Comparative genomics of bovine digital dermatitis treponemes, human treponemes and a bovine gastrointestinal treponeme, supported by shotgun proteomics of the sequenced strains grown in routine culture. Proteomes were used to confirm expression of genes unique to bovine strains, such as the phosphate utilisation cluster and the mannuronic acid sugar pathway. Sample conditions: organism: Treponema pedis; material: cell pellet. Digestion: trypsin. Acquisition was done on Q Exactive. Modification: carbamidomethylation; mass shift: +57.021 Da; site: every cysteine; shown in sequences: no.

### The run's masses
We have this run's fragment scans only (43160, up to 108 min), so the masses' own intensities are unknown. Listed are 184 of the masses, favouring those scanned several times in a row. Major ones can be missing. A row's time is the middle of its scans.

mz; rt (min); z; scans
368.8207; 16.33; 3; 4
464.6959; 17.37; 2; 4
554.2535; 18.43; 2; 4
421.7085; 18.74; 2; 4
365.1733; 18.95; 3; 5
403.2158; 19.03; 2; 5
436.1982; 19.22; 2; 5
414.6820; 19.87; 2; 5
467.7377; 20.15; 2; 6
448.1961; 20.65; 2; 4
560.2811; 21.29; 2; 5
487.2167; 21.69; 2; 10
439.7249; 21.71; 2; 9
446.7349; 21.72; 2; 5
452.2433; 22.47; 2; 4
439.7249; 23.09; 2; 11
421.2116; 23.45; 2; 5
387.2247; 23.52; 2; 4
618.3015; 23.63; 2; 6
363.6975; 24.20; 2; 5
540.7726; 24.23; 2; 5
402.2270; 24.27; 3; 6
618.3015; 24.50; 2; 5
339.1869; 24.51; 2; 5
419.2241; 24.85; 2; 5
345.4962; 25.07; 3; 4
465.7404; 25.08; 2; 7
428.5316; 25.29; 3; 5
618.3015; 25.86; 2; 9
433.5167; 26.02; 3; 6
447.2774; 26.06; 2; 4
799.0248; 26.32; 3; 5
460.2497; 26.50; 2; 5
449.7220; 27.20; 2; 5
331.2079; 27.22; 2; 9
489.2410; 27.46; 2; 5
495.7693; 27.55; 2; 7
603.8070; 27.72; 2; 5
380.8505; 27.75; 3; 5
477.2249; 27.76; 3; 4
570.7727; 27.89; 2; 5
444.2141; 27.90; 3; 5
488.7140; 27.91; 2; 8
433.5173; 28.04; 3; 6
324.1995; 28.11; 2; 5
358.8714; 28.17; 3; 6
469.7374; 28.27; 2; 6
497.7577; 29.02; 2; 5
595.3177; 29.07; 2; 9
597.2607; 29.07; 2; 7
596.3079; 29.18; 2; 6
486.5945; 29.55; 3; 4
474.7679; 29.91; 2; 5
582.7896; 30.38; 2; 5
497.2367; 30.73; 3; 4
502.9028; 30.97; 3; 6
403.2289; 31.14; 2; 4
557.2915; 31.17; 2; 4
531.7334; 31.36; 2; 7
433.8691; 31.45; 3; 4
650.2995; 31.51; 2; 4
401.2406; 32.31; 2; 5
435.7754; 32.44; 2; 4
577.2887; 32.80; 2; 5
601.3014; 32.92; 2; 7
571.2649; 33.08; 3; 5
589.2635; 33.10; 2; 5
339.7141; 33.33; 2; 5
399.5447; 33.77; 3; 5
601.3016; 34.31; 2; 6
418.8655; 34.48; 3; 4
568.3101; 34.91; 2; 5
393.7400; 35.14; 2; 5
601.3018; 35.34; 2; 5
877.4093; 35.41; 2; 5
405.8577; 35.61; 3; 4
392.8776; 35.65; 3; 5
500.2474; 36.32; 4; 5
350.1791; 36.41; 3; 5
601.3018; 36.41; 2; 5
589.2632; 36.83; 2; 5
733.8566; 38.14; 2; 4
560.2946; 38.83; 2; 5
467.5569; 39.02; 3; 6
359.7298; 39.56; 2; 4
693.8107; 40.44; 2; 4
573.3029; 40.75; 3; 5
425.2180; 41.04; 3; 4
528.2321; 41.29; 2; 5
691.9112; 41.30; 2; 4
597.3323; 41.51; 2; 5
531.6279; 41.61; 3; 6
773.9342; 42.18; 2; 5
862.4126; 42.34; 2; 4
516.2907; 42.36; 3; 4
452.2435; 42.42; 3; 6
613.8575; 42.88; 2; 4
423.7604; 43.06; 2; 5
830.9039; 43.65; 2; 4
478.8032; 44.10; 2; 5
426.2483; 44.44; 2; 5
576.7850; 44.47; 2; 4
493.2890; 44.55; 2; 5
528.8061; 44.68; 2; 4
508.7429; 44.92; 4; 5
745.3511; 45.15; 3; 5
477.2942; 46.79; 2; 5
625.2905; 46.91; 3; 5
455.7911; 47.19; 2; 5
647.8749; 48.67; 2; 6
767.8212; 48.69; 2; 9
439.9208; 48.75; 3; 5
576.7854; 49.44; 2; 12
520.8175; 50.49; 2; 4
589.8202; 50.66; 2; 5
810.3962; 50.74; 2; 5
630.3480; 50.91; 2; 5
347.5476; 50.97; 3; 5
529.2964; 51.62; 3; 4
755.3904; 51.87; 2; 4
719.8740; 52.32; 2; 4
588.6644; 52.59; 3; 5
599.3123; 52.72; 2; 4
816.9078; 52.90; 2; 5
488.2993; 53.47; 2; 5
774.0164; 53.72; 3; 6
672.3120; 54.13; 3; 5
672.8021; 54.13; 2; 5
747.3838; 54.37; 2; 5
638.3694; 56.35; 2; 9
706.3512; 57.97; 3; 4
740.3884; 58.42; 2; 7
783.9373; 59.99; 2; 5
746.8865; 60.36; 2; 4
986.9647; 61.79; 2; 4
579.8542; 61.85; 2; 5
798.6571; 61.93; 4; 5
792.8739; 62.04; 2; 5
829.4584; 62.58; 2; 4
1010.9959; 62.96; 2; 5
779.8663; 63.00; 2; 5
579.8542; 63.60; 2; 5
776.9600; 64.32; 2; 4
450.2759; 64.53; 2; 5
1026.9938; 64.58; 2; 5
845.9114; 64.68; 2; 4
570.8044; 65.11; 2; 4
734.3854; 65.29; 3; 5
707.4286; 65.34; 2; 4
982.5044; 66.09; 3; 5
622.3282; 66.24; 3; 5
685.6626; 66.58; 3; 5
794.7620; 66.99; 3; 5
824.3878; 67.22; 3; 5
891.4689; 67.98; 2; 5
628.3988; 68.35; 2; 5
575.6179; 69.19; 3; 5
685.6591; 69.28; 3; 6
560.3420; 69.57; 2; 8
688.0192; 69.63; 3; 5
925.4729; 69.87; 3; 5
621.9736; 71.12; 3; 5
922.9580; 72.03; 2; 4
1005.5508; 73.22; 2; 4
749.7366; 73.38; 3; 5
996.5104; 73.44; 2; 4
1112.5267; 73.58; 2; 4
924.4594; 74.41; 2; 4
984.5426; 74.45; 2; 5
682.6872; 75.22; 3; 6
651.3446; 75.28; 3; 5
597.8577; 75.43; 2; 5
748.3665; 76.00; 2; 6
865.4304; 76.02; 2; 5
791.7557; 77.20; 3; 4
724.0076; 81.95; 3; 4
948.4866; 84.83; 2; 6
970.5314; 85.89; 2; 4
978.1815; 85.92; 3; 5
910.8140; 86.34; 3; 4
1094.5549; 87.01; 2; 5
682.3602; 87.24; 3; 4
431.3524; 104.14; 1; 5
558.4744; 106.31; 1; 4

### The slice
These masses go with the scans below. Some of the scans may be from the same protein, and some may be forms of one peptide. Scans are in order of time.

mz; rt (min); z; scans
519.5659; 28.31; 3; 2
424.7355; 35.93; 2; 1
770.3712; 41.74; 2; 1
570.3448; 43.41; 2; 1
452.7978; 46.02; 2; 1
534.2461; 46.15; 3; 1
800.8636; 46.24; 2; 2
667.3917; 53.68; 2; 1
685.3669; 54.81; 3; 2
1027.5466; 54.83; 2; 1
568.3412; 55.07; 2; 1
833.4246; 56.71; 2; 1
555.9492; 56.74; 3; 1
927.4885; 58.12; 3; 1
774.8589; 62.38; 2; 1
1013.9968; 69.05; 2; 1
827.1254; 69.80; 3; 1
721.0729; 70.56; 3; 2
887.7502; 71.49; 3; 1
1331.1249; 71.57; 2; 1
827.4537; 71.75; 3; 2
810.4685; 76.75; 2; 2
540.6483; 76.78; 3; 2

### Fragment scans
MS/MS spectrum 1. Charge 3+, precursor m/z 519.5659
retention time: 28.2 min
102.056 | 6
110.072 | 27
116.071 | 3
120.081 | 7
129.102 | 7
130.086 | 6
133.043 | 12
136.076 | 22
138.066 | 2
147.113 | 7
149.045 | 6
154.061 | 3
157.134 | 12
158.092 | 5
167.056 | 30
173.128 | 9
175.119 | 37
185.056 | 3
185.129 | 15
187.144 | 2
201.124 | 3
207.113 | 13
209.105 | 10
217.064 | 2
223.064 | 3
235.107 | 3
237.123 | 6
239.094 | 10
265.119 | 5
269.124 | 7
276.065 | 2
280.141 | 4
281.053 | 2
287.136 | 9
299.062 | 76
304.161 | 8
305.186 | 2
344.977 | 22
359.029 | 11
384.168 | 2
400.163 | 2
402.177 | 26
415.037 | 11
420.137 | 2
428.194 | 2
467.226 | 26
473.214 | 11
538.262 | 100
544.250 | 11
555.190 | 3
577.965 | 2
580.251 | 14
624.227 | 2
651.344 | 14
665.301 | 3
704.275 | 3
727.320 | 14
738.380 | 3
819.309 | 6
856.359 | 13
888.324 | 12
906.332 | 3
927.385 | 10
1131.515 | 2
Peaks accounted for:
102.056	E immonium
110.072	H immonium
133.043	C(cam) immonium
136.076	Y immonium
157.134	internal IA-CO
158.092	y(1)-NH3
173.128	internal SI-CO
175.119	y(1)
185.129	internal IA
201.124	internal SI
207.113	internal AY-CO
209.105	internal HA
235.107	internal AY
237.123	a(2)
265.119	b(2)
276.065	internal CD
280.141	internal HAA
287.136	y(2)-NH3
304.161	y(2)
384.168	b(3)-H2O
402.177	b(3)
467.226	y(3)
473.214	b(4)
538.262	y(4)
544.250	b(5)
651.344	y(5)
704.275	b(6)
738.380	y(6)
819.309	b(7)
888.324	b(8)-H2O
906.332	b(8)
Proposed sequence: TYHAACDSIAYER
Confidence: 0.99
From: Aminotransferase (TPE_1960, S6A8U4, Treponema pedis)

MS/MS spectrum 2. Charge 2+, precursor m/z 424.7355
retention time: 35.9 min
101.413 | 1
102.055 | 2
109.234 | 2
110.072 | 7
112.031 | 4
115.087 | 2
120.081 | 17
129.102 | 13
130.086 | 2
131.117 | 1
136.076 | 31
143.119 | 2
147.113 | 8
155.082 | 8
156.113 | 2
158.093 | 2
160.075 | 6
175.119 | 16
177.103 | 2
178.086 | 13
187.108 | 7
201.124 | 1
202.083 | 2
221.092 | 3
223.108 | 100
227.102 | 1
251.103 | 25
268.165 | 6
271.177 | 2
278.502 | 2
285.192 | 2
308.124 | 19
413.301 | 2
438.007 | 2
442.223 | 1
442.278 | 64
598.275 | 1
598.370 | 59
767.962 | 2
Peaks accounted for:
136.076	Y immonium
155.082	internal PG
158.093	y(1)-NH3
175.119	y(1)
221.092	internal YG
223.108	a(2)
251.103	b(2)
268.165	internal PGL
271.177	y(5)++
308.124	b(3)
442.278	y(4)
598.370	y(6)
Proposed sequence: SYGVPGLR
Confidence: 0.95
From: Aminotransferase (TPE_1960, S6A8U4, Treponema pedis)

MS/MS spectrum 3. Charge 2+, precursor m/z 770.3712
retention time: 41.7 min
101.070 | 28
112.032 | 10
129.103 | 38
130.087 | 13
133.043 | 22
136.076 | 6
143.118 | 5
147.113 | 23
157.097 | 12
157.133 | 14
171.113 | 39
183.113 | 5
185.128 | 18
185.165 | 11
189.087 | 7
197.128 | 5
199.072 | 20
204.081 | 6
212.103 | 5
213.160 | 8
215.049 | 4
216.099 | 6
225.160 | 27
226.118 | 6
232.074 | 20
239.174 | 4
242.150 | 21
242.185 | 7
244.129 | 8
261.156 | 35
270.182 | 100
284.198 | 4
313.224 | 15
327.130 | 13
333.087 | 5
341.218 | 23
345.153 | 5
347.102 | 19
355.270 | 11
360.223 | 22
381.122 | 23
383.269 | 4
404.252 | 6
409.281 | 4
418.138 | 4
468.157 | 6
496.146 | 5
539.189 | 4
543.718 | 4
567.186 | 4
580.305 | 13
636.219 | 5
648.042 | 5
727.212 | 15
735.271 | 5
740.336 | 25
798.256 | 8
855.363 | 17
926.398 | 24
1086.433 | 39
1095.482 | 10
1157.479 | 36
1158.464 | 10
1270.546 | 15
Peaks accounted for:
129.103	y(1)-H2O
130.087	y(1)-NH3
133.043	C(cam) immonium
136.076	Y immonium
143.118	a(2)
147.113	y(1)
157.097	internal GV
157.133	internal LA-CO
171.113	b(2)
185.128	internal LA
185.165	internal VL-CO
204.081	internal AC-CO
213.160	internal VL
232.074	internal AC
242.185	a(3)
244.129	y(2)-NH3
261.156	y(2)
270.182	b(3)
284.198	internal VLA
333.087	internal DCG
341.218	internal GVLA
347.102	internal CAD
355.270	a(4)
360.223	y(3)
381.122	internal CGY
383.269	b(4)
418.138	internal ACAD
496.146	internal DCGY
543.718	y(9)++
580.305	y(5)
740.336	y(6)
855.363	y(7)
926.398	y(8)
1086.433	y(9)
1157.479	y(10)
1270.546	y(11)
Proposed sequence: LGVLACADCGYVNK
Confidence: 0.99
From: Aminotransferase (TPE_1960, S6A8U4, Treponema pedis)

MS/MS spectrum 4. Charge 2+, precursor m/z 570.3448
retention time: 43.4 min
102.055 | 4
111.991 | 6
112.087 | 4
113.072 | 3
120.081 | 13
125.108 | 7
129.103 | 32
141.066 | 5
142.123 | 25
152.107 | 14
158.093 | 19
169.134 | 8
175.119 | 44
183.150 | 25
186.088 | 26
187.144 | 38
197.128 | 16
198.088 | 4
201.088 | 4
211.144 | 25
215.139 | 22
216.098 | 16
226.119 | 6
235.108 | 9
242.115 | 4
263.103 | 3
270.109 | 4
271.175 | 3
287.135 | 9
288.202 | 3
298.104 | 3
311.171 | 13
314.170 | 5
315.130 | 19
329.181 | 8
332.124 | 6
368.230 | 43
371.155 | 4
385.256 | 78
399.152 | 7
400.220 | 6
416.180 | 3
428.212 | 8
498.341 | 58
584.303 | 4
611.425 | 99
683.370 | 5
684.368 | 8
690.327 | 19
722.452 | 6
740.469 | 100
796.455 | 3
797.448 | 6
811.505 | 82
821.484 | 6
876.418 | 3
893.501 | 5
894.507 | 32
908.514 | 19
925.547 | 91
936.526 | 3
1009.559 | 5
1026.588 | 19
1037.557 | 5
Peaks accounted for:
102.055	E immonium
112.087	R-NH3 immonium
158.093	y(1)-NH3
175.119	y(1)
183.150	internal IP-CO
186.088	internal NA
187.144	a(2)
197.128	b(2)-H2O
198.088	internal TN-H2O
201.088	internal AE
211.144	internal IP
215.139	b(2)
216.098	internal TN
271.175	y(2)-NH3
287.135	internal TNA
288.202	y(2)
311.171	b(3)-H2O
314.170	internal AEI
315.130	internal NAE
329.181	b(3)
368.230	y(3)-NH3
385.256	y(3)
400.220	b(4)
416.180	internal TNAE
428.212	internal NAEI
498.341	y(4)
611.425	y(5)
722.452	y(6)-H2O
740.469	y(6)
811.505	y(7)
908.514	y(8)-NH3
925.547	y(8)
1026.588	y(9)
Proposed sequence: LTNAEIIPIR
Confidence: 0.99
From: Aminotransferase (TPE_1960, S6A8U4, Treponema pedis)

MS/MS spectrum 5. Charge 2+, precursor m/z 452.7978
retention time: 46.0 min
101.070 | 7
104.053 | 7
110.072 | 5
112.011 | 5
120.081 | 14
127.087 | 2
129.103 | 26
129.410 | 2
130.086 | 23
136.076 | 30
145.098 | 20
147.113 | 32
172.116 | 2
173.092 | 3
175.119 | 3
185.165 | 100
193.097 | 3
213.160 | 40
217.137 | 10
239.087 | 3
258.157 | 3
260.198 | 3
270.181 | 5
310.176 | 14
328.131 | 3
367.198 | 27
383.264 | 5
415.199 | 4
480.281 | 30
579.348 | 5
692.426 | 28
Peaks accounted for:
129.103	y(1)-H2O
130.086	y(1)-NH3
136.076	Y immonium
147.113	y(1)
185.165	a(2)
213.160	b(2)
270.181	internal VIG
310.176	y(2)
367.198	y(3)
383.264	internal IVIG
480.281	y(4)
579.348	y(5)
Proposed sequence: LVIVIGYK
Confidence: 0.99
From: Aminotransferase (TPE_1960, S6A8U4, Treponema pedis)

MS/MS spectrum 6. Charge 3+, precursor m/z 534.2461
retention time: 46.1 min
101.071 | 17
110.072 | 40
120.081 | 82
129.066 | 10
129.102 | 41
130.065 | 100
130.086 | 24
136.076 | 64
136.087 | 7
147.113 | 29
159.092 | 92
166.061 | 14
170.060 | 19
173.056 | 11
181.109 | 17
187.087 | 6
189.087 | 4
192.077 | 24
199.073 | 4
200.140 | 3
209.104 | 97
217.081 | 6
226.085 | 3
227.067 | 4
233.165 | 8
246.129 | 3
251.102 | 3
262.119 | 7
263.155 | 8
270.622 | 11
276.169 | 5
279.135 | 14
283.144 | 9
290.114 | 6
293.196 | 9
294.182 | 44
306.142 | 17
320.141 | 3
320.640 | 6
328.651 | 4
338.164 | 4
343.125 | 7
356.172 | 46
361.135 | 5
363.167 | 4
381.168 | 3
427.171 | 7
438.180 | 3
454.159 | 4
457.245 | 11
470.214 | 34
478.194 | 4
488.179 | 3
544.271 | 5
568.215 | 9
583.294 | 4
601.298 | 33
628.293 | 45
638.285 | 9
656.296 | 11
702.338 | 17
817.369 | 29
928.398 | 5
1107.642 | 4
Peaks accounted for:
101.071	Q immonium
110.072	H immonium
120.081	F immonium
129.102	y(1)-H2O
130.086	y(1)-NH3
136.076	Y immonium
147.113	y(1)
159.092	W immonium
181.109	a(2)
189.087	internal DT-CO
199.073	internal DT-H2O
209.104	b(2)
217.081	internal DT
251.102	internal SY
262.119	internal FN
276.169	y(2)-H2O
294.182	y(2)
320.141	b(5)-NH3++
328.651	b(5)++
338.164	b(3)-H2O
356.172	b(3)
361.135	internal DTGS
457.245	y(3)
470.214	b(4)
601.298	y(5)
638.285	b(5)-H2O
656.296	b(5)
817.369	y(7)
928.398	y(8)-NH3
Proposed sequence: AHFNWQDTGSYFK
Confidence: 0.99
From: Aminotransferase (TPE_1960, S6A8U4, Treponema pedis)

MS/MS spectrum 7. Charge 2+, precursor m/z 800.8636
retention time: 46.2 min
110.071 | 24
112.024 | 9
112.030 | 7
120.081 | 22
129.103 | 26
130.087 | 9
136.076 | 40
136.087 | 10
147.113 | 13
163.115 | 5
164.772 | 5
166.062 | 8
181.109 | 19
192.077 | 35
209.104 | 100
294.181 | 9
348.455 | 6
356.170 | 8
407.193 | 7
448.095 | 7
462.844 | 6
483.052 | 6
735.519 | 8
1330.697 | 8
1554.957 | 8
The same neutral mass as scan 6, in a different charge state and at about the same time. Recurring here: scan 6's b(2), b(3), y(1) and y(2).
Peaks accounted for:
110.071	H immonium
120.081	F immonium
129.103	y(1)-H2O
130.087	y(1)-NH3
136.076	Y immonium
147.113	y(1)
181.109	a(2)
209.104	b(2)
294.181	y(2)
356.170	b(3)
Proposed sequence: AHFNWQDTGSYFK
Confidence: 0.90
From: Aminotransferase (TPE_1960, S6A8U4, Treponema pedis)

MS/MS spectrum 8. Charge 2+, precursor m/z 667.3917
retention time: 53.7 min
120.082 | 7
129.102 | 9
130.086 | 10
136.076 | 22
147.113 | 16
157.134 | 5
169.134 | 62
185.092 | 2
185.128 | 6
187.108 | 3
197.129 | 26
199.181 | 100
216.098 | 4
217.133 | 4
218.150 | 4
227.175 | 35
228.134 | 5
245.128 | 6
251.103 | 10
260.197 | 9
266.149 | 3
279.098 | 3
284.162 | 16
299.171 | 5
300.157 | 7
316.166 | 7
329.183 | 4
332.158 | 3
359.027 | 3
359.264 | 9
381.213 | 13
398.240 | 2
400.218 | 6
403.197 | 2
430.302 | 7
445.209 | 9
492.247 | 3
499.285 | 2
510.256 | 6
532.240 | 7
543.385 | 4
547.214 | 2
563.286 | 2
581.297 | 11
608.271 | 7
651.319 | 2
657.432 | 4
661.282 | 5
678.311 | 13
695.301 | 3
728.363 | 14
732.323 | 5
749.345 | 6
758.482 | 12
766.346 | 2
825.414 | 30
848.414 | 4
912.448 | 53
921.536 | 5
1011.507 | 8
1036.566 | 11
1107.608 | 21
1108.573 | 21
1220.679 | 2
Peaks accounted for:
129.102	y(1)-H2O
130.086	y(1)-NH3
136.076	Y immonium
147.113	y(1)
199.181	a(2)
227.175	b(2)
260.197	y(2)
299.171	internal NLA
300.157	internal LAD
329.183	internal TNL
359.264	y(3)
398.240	internal NLAV
400.218	internal TNLA
430.302	y(4)
492.247	internal YTNL
543.385	y(5)
657.432	y(6)
758.482	y(7)
921.536	y(8)
1036.566	y(9)
1107.608	y(10)
1220.679	y(11)
Proposed sequence: ILADYTNLAVIK
Confidence: 0.99
From: Aminotransferase (TPE_1960, S6A8U4, Treponema pedis)

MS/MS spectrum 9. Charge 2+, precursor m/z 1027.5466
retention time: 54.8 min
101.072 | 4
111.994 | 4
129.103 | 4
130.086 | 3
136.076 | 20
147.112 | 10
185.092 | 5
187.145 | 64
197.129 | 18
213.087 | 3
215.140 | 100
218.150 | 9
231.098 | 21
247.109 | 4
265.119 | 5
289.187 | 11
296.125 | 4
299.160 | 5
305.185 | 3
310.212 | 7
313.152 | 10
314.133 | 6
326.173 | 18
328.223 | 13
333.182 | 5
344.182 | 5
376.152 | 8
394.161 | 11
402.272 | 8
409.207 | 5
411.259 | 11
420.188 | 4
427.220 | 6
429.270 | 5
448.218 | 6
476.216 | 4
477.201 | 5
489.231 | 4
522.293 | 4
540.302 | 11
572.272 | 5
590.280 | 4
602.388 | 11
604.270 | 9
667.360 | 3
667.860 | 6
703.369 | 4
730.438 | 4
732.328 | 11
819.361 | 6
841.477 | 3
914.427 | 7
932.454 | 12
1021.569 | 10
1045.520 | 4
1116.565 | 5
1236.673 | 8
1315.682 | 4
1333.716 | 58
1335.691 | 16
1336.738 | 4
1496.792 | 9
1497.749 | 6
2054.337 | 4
Peaks accounted for:
101.072	Q immonium
129.103	y(1)-H2O
130.086	y(1)-NH3
136.076	Y immonium
147.112	y(1)
185.092	internal PS
187.145	a(2)
197.129	b(2)-H2O
213.087	internal TE-H2O
215.140	b(2)
218.150	y(2)
231.098	internal TE
289.187	y(3)
310.212	b(3)-H2O
313.152	internal PSGA
326.173	internal LTE-H2O
328.223	b(3)
344.182	internal LTE
376.152	internal TEY-H2O
394.161	internal TEY
402.272	y(4)
411.259	b(4)-H2O
420.188	internal YQQ
429.270	b(4)
476.216	internal PSGAY
477.201	internal EYPS
540.302	b(5)-H2O
602.388	y(6)
604.270	internal PSGAYQ
667.360	y(13)++
703.369	b(6)-H2O
841.477	y(8)-NH3
1021.569	y(9)
1333.716	y(13)
Proposed sequence: TLLTEYPSGAYQQSLLAAK
Confidence: 0.99
From: Aminotransferase (TPE_1960, S6A8U4, Treponema pedis)

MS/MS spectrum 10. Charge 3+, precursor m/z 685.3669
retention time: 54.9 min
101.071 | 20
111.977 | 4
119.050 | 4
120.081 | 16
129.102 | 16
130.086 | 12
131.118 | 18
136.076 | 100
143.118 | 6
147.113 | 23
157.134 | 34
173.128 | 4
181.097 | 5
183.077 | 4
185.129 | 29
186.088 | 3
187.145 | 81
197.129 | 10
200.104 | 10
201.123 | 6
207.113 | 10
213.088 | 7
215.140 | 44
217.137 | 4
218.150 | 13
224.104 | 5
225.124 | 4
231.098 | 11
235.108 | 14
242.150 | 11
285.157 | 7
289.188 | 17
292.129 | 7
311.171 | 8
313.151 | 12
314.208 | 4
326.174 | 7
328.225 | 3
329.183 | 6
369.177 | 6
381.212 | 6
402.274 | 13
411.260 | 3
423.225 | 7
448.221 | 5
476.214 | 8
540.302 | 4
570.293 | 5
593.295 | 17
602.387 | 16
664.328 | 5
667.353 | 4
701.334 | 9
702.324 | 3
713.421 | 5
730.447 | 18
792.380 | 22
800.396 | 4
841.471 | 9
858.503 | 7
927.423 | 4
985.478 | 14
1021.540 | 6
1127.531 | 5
Same neutral mass as scan 9, at another charge and at about the same time. Recurring here: scan 9's b(2), b(3), y(1), y(2), y(3), y(4), y(6) and y(13)++.
Peaks accounted for:
101.071	Q immonium
129.102	y(1)-H2O
130.086	y(1)-NH3
136.076	Y immonium
147.113	y(1)
187.145	a(2)
197.129	b(2)-H2O
201.123	y(2)-NH3
207.113	internal AY-CO
213.088	internal TE-H2O
215.140	b(2)
218.150	y(2)
231.098	internal TE
235.108	internal AY
289.188	y(3)
292.129	internal YQ
311.171	internal QSL-H2O
313.151	internal PSGA
314.208	internal SLL
328.225	b(3)
329.183	internal QSL
402.274	y(4)
411.260	b(4)-H2O
476.214	internal PSGAY
540.302	b(5)-H2O
602.387	y(6)
667.353	y(13)++
713.421	y(7)-NH3
730.447	y(7)
841.471	y(8)-NH3
858.503	y(8)
Proposed sequence: TLLTEYPSGAYQQSLLAAK
Confidence: 0.99
From: Aminotransferase (TPE_1960, S6A8U4, Treponema pedis)
Further peaks fit a co-eluting peptide: ALAQNAVMFFEK, charge 2, m/z 684.85; its peaks: b(2) 185.129, y(3) 423.225, y(4) 570.293, y(5) 701.334, y(8) 985.478

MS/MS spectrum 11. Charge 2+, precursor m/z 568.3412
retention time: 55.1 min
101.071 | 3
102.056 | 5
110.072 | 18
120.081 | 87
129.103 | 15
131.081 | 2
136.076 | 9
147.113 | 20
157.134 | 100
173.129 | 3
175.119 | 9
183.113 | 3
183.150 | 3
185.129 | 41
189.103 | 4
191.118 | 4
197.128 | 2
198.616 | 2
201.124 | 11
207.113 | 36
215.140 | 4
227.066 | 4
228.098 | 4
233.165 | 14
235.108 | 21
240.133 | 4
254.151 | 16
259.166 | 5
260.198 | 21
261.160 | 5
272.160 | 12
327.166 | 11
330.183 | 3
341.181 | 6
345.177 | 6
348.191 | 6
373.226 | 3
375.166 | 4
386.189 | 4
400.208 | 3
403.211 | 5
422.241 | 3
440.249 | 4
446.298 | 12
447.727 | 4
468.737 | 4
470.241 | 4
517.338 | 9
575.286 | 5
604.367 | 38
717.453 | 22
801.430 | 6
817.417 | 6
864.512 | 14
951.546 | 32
Peaks accounted for:
120.081	F immonium
129.103	y(1)-H2O
147.113	y(1)
157.134	a(2)
173.129	internal LS-CO
183.113	internal LS-H2O
185.129	b(2)
201.124	internal LS
207.113	internal SF-CO
233.165	internal FL-CO
235.108	internal SF
254.151	b(3)-H2O
259.166	y(5)++
260.198	y(2)
261.160	internal FL
272.160	b(3)
330.183	internal LSF-H2O
345.177	internal SASV
348.191	internal LSF
446.298	y(4)
517.338	y(5)
604.367	y(6)
717.453	y(7)
864.512	y(8)
951.546	y(9)
Proposed sequence: ALSFLSASVLK
Confidence: 0.99
From: Aminotransferase (TPE_1960, S6A8U4, Treponema pedis)

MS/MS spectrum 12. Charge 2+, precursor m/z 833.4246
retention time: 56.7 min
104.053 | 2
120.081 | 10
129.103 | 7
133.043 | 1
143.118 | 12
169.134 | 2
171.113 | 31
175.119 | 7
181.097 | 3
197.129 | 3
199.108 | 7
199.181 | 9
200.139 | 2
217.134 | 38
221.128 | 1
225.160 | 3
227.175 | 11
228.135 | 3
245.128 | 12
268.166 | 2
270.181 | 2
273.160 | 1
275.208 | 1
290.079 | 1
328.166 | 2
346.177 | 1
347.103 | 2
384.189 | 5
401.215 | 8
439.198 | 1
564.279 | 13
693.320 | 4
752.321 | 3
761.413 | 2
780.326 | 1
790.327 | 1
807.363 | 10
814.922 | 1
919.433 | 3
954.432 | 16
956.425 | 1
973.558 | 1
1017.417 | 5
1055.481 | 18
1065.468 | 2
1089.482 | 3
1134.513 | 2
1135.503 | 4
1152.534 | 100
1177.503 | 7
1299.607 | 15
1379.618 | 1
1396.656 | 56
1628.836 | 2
Peaks accounted for:
120.081	F immonium
143.118	a(2)
169.134	internal VP-CO
171.113	b(2)
175.119	y(1)
181.097	internal PT-H2O
197.129	internal VP
199.108	internal PT
217.134	internal PF-CO
245.128	internal PF
268.166	internal AVP
270.181	b(3)
328.166	internal FPT-H2O
346.177	internal FPT
384.189	y(3)-NH3
401.215	y(3)
564.279	y(4)
693.320	y(5)
752.321	internal PTFNEY
807.363	y(6)
954.432	y(7)
1055.481	y(8)
1135.503	y(9)-NH3
1152.534	y(9)
1299.607	y(10)
1379.618	y(11)-NH3
1396.656	y(11)
Proposed sequence: VAVPFPTFNEYPER
Confidence: 0.90
From: Aminotransferase (TPE_1960, S6A8U4, Treponema pedis)

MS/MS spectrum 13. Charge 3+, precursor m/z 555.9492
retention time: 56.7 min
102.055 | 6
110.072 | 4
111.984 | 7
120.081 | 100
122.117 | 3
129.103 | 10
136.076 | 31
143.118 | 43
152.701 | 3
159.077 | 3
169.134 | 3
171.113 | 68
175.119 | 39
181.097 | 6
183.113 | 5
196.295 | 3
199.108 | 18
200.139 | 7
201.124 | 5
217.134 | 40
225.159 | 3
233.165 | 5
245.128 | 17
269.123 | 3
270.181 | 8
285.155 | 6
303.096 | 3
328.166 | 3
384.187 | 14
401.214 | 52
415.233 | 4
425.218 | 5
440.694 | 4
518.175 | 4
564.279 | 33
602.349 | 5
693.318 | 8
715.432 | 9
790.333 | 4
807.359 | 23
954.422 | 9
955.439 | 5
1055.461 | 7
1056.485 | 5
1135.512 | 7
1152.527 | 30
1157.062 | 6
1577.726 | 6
The same neutral mass as scan 12, at another charge and at about the same time. Recurring here: scan 12's b(3), y(1), y(3), y(4), y(5), y(6), y(7) and y(9).
Peaks accounted for:
102.055	E immonium
120.081	F immonium
136.076	Y immonium
143.118	a(2)
171.113	b(2)
175.119	y(1)
181.097	internal PT-H2O
199.108	internal PT
217.134	internal PF-CO
245.128	internal PF
270.181	b(3)
384.187	y(3)-NH3
401.214	y(3)
415.233	internal AVPF
564.279	y(4)
693.318	y(5)
790.333	y(6)-NH3
807.359	y(6)
954.422	y(7)
1135.512	y(9)-NH3
1152.527	y(9)
Proposed sequence: VAVPFPTFNEYPER
Confidence: 0.99
From: Aminotransferase (TPE_1960, S6A8U4, Treponema pedis)

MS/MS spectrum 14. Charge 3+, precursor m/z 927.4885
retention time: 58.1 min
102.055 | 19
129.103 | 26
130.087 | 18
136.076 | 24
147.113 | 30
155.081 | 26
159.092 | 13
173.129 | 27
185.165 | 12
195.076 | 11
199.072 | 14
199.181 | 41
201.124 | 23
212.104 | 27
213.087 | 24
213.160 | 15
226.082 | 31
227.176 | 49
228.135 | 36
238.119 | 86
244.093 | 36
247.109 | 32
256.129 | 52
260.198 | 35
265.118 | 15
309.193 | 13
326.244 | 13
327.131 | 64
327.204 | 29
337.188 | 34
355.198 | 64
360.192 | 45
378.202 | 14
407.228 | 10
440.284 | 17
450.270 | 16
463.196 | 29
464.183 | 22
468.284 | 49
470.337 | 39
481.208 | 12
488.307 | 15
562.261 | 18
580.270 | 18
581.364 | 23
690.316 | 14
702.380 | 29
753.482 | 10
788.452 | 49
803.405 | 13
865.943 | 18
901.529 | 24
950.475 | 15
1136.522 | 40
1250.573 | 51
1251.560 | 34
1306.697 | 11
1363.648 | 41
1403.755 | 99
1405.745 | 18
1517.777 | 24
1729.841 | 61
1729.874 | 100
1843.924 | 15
Peaks accounted for:
102.055	a(1)
129.103	y(1)-H2O
130.087	y(1)-NH3
147.113	y(1)
226.082	b(2)-H2O
238.119	internal PGT-H2O
244.093	b(2)
256.129	internal PGT
260.198	y(2)
326.244	internal VIL
327.131	internal NPD
355.198	internal PGTV
468.284	internal PGTVI
481.208	b(5)-H2O
488.307	y(4)
580.270	b(6)-H2O
581.364	internal PGTVIL
702.380	y(13)++
788.452	y(7)
901.529	y(8)
1306.697	y(12)
1403.755	y(13)
1729.874	y(16)
1843.924	y(17)
Proposed sequence: ENPGTVILINPDNPSGNFLGKDEVLK
Confidence: 0.90
From: Aminotransferase (TPE_1960, S6A8U4, Treponema pedis)

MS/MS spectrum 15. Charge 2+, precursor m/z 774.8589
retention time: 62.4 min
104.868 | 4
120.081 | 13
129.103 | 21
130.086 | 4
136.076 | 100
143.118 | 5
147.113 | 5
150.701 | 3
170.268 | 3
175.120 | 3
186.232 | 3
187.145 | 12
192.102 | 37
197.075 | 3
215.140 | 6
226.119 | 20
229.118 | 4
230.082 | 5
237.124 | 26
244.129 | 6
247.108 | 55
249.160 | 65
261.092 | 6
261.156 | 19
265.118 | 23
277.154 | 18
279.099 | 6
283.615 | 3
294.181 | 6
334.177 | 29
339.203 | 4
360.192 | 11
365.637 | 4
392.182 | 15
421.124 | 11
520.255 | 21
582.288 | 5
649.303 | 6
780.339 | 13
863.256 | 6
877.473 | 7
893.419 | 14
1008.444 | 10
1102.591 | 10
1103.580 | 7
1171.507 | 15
Peaks accounted for:
129.103	y(1)-H2O
130.086	y(1)-NH3
136.076	Y immonium
147.113	y(1)
187.145	internal TL-CO
215.140	internal TL
229.118	internal DI
237.124	a(2)
244.129	y(2)-NH3
247.108	b(2)-H2O
249.160	internal LY-CO
261.092	internal ME
261.156	y(2)
265.118	b(2)
277.154	internal LY
279.099	internal YD
360.192	b(3)-H2O
392.182	internal LYD
421.124	internal MEC
520.255	y(4)
649.303	y(5)
780.339	y(6)
893.419	y(7)
1008.444	y(8)
1171.507	y(9)
Proposed sequence: YTLYDIMECVNK
Confidence: 0.99
From: Aminotransferase (TPE_1960, S6A8U4, Treponema pedis)

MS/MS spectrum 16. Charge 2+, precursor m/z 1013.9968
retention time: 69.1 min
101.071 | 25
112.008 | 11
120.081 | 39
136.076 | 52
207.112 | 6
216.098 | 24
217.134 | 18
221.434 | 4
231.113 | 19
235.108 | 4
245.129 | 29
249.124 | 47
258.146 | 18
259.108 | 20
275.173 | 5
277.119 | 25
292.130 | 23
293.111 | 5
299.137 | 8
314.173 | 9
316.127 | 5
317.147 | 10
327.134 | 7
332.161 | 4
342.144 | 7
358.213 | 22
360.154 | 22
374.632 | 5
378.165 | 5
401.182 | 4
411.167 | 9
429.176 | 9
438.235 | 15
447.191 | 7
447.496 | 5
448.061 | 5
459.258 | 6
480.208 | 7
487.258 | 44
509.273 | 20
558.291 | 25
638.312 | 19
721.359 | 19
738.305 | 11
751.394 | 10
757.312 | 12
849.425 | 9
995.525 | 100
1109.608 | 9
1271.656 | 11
Peaks accounted for:
101.071	Q immonium
120.081	F immonium
136.076	Y immonium
207.112	internal AY-CO
216.098	internal SQ
217.134	internal PF-CO
235.108	internal AY
245.129	internal PF
249.124	a(2)
258.146	y(2)-NH3
259.108	b(2)-H2O
275.173	y(2)
277.119	b(2)
292.130	internal QY
299.137	internal YY-CO
314.173	internal LEA
317.147	internal TSQ
327.134	internal YY
358.213	internal IPF
360.154	b(3)-H2O
378.165	b(3)
438.235	y(3)
447.191	b(4)-H2O
480.208	internal TSQY
487.258	internal PFLE
509.273	y(4)
558.291	internal PFLEA
638.312	y(5)
721.359	internal PFLEAY
738.305	b(6)-H2O
751.394	y(6)
995.525	y(8)
1271.656	y(10)
Proposed sequence: EFTSQYYIPFLEAYQK
Confidence: 0.99
From: Aminotransferase (TPE_1960, S6A8U4, Treponema pedis)

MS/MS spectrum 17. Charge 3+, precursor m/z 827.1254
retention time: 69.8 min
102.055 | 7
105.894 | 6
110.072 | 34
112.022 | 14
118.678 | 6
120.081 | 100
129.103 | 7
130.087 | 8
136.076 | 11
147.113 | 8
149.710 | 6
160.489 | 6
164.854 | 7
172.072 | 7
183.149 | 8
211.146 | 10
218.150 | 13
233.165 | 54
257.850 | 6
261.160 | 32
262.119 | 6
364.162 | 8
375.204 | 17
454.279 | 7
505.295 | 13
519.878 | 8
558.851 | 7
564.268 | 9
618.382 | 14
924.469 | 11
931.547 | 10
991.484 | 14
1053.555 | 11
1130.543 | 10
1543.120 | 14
Peaks accounted for:
102.055	E immonium
110.072	H immonium
120.081	F immonium
129.103	y(1)-H2O
130.087	y(1)-NH3
147.113	y(1)
172.072	internal GN
218.150	y(2)
233.165	a(2)
261.160	b(2)
262.119	internal FN
364.162	internal PEH
375.204	b(3)
505.295	y(5)
618.382	y(6)
931.547	y(9)
Proposed sequence: IFNVSPEHIIVGNGAAELISSLAK
Confidence: 0.90
From: Aminotransferase (TPE_1960, S6A8U4, Treponema pedis)

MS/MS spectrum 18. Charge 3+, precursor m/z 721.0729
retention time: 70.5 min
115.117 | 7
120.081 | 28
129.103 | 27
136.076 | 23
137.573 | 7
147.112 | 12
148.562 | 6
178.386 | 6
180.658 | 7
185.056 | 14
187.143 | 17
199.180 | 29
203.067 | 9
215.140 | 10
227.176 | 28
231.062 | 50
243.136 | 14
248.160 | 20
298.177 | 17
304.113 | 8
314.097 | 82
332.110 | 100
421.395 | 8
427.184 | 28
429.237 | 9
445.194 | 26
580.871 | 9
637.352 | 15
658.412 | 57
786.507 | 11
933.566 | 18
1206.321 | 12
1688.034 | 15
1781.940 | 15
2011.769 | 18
Peaks accounted for:
120.081	F immonium
129.103	y(1)-H2O
147.112	y(1)
187.143	internal TL-CO
199.180	internal LL-CO
203.067	a(2)
215.140	internal TL
227.176	internal LL
231.062	b(2)
243.136	internal LE
248.160	y(2)
298.177	internal PSI
304.113	a(3)
314.097	b(3)-H2O
332.110	b(3)
427.184	b(4)-H2O
429.237	internal SDLI
445.194	b(4)
658.412	y(6)
786.507	y(7)
933.566	y(8)
Proposed sequence: DDTLLLESDLIFKPSIITK
Confidence: 0.90
From: Aminotransferase (TPE_1960, S6A8U4, Treponema pedis)

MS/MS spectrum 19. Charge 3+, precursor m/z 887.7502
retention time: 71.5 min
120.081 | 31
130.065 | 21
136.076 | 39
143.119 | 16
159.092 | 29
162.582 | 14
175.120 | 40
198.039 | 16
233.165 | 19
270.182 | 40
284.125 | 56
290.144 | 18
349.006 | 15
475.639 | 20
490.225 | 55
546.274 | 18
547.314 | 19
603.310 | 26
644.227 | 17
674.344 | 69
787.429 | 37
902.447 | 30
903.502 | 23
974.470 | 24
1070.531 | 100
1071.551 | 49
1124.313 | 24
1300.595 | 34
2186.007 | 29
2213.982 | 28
Peaks accounted for:
136.076	Y immonium
143.119	a(2)
159.092	W immonium
175.120	y(1)
270.182	b(3)
284.125	internal DPA
290.144	y(2)
490.225	y(4)
603.310	y(5)
674.344	y(6)
787.429	y(7)
902.447	y(8)
1070.531	y(10)
1300.595	y(12)
Proposed sequence: GLVVNGDDWYEIDDPADLAIAEDR
Confidence: 0.90
From: Aminotransferase (TPE_1960, S6A8U4, Treponema pedis)

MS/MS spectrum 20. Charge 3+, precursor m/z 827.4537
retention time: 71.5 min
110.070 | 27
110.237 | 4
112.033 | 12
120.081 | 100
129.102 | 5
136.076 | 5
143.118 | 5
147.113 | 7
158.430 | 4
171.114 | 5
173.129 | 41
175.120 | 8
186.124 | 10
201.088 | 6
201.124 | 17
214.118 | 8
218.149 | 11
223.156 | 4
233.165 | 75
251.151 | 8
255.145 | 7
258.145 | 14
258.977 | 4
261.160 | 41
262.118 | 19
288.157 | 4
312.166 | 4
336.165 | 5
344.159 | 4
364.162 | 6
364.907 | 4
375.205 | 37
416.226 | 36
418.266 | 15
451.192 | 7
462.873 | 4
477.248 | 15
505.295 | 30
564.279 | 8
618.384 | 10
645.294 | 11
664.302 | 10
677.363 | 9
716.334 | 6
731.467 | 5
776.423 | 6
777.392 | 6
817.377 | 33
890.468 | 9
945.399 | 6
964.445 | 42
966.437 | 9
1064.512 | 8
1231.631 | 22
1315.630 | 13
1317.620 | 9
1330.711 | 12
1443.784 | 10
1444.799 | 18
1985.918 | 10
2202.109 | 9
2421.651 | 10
Relative to scan 17, this peptide measures about 0.98 Da heavier. The peaks in common include scan 17's b(2), b(3), y(1), y(2), y(5) and y(6).
Peaks accounted for:
110.070	H immonium
120.081	F immonium
129.102	y(1)-H2O
147.113	y(1)
186.124	internal NV-CO
201.088	internal AE
201.124	y(2)-NH3
214.118	internal NV
218.149	y(2)
223.156	internal HI-CO
233.165	a(2)
251.151	internal HI
261.160	b(2)
262.118	internal FN
288.157	internal ISS
364.162	internal PEH
375.205	b(3)
418.266	y(4)
451.192	internal SPEH
477.248	internal PEHI
505.295	y(5)
618.384	y(6)
731.467	y(7)
1231.631	y(13)
1330.711	y(14)
1443.784	y(15)
Proposed sequence: IFNVSPEHIIVGN(deam)GAAELISSLAK
Confidence: 0.85
From: Aminotransferase (TPE_1960, S6A8U4, Treponema pedis)

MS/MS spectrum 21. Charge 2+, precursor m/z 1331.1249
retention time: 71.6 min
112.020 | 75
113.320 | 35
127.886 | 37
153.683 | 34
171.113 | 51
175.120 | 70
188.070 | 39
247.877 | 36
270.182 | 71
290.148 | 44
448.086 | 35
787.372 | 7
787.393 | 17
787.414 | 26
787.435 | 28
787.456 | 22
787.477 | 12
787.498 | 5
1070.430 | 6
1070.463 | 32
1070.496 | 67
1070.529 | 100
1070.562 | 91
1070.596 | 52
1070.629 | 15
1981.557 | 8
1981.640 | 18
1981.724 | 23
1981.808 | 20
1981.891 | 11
The same neutral mass as scan 19, at another charge and at about the same time. Shared peaks include that scan's b(3), y(1), y(2) and y(7).
Peaks accounted for:
171.113	b(2)
175.120	y(1)
270.182	b(3)
290.148	y(2)
787.435	y(7)
1070.562	y(10)
Proposed sequence: GLVVNGDDWYEIDDPADLAIAEDR
Confidence: 0.90
From: Aminotransferase (TPE_1960, S6A8U4, Treponema pedis)

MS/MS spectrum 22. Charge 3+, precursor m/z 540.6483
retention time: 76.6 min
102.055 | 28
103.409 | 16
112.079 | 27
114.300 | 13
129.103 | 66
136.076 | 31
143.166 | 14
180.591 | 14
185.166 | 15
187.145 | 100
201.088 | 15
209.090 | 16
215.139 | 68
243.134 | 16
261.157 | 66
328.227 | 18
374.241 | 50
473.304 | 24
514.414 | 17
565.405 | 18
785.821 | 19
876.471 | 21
Peaks accounted for:
102.055	E immonium
129.103	y(1)-H2O
136.076	Y immonium
187.145	a(2)
201.088	internal EA
215.139	b(2)
243.134	internal IE
261.157	y(2)
328.227	b(3)
374.241	y(3)
473.304	y(4)
Proposed sequence: TLIEYTIEALVLNK
Confidence: 0.90
From: Aminotransferase (TPE_1960, S6A8U4, Treponema pedis)

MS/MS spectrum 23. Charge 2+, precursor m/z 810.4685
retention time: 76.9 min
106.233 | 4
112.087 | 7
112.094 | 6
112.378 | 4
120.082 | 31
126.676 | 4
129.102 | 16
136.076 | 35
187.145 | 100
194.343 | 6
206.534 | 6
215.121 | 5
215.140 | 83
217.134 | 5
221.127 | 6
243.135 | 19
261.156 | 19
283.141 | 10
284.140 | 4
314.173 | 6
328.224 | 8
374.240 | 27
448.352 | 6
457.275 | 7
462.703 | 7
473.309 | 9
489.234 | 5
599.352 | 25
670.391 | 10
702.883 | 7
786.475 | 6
The same neutral mass as scan 22, at another charge and at about the same time. Shared peaks include that scan's b(2), b(3), y(2), y(3) and y(4).
Peaks accounted for:
129.102	y(1)-H2O
136.076	Y immonium
187.145	a(2)
215.140	b(2)
243.135	internal IE
261.156	y(2)
314.173	internal IEA
328.224	b(3)
374.240	y(3)
473.309	y(4)
786.475	y(7)
Proposed sequence: TLIEYTIEALVLNK
Confidence: 0.99
From: Aminotransferase (TPE_1960, S6A8U4, Treponema pedis)

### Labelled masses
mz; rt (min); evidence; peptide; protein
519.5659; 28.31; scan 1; TYHAACDSIAYER; Aminotransferase (S6A8U4)
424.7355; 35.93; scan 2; SYGVPGLR; Aminotransferase (S6A8U4)
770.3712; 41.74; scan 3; LGVLACADCGYVNK; Aminotransferase (S6A8U4)
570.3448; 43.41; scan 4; LTNAEIIPIR; Aminotransferase (S6A8U4)
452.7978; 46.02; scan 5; LVIVIGYK; Aminotransferase (S6A8U4)
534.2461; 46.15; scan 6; AHFNWQDTGSYFK; Aminotransferase (S6A8U4)
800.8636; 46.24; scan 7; AHFNWQDTGSYFK; Aminotransferase (S6A8U4)
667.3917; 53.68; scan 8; ILADYTNLAVIK; Aminotransferase (S6A8U4)
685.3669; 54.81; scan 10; TLLTEYPSGAYQQSLLAAK; Aminotransferase (S6A8U4)
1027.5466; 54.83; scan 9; TLLTEYPSGAYQQSLLAAK; Aminotransferase (S6A8U4)
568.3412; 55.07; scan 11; ALSFLSASVLK; Aminotransferase (S6A8U4)
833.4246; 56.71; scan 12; VAVPFPTFNEYPER; Aminotransferase (S6A8U4)
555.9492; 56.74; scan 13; VAVPFPTFNEYPER; Aminotransferase (S6A8U4)
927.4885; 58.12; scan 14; ENPGTVILINPDNPSGNFLGKDEVLK; Aminotransferase (S6A8U4)
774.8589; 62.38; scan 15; YTLYDIMECVNK; Aminotransferase (S6A8U4)
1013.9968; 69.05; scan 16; EFTSQYYIPFLEAYQK; Aminotransferase (S6A8U4)
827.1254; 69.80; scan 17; IFNVSPEHIIVGNGAAELISSLAK; Aminotransferase (S6A8U4)
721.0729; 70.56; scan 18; DDTLLLESDLIFKPSIITK; Aminotransferase (S6A8U4)
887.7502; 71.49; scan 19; GLVVNGDDWYEIDDPADLAIAEDR; Aminotransferase (S6A8U4)
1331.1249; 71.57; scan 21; GLVVNGDDWYEIDDPADLAIAEDR; Aminotransferase (S6A8U4)
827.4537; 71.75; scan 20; IFNVSPEHIIVGN(deam)GAAELISSLAK; Aminotransferase (S6A8U4)
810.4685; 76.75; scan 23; TLIEYTIEALVLNK; Aminotransferase (S6A8U4)
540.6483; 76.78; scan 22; TLIEYTIEALVLNK; Aminotransferase (S6A8U4)

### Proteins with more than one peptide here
- Scans 1, 2, 3, 4, 5, 6, 7, 8, 9, 10, 11, 12, 13, 14, 15, 16, 17, 18, 19, 20, 21, 22 and 23: 17 peptides of Aminotransferase (TPE_1960, S6A8U4, Treponema pedis). These scans cover residues 51-64, 68-75, 124-142, 181-193, 203-218, 232-266, 316-358, 364-387, 395-432, 467-478, 483-504 and 531-543 of its 633 residues.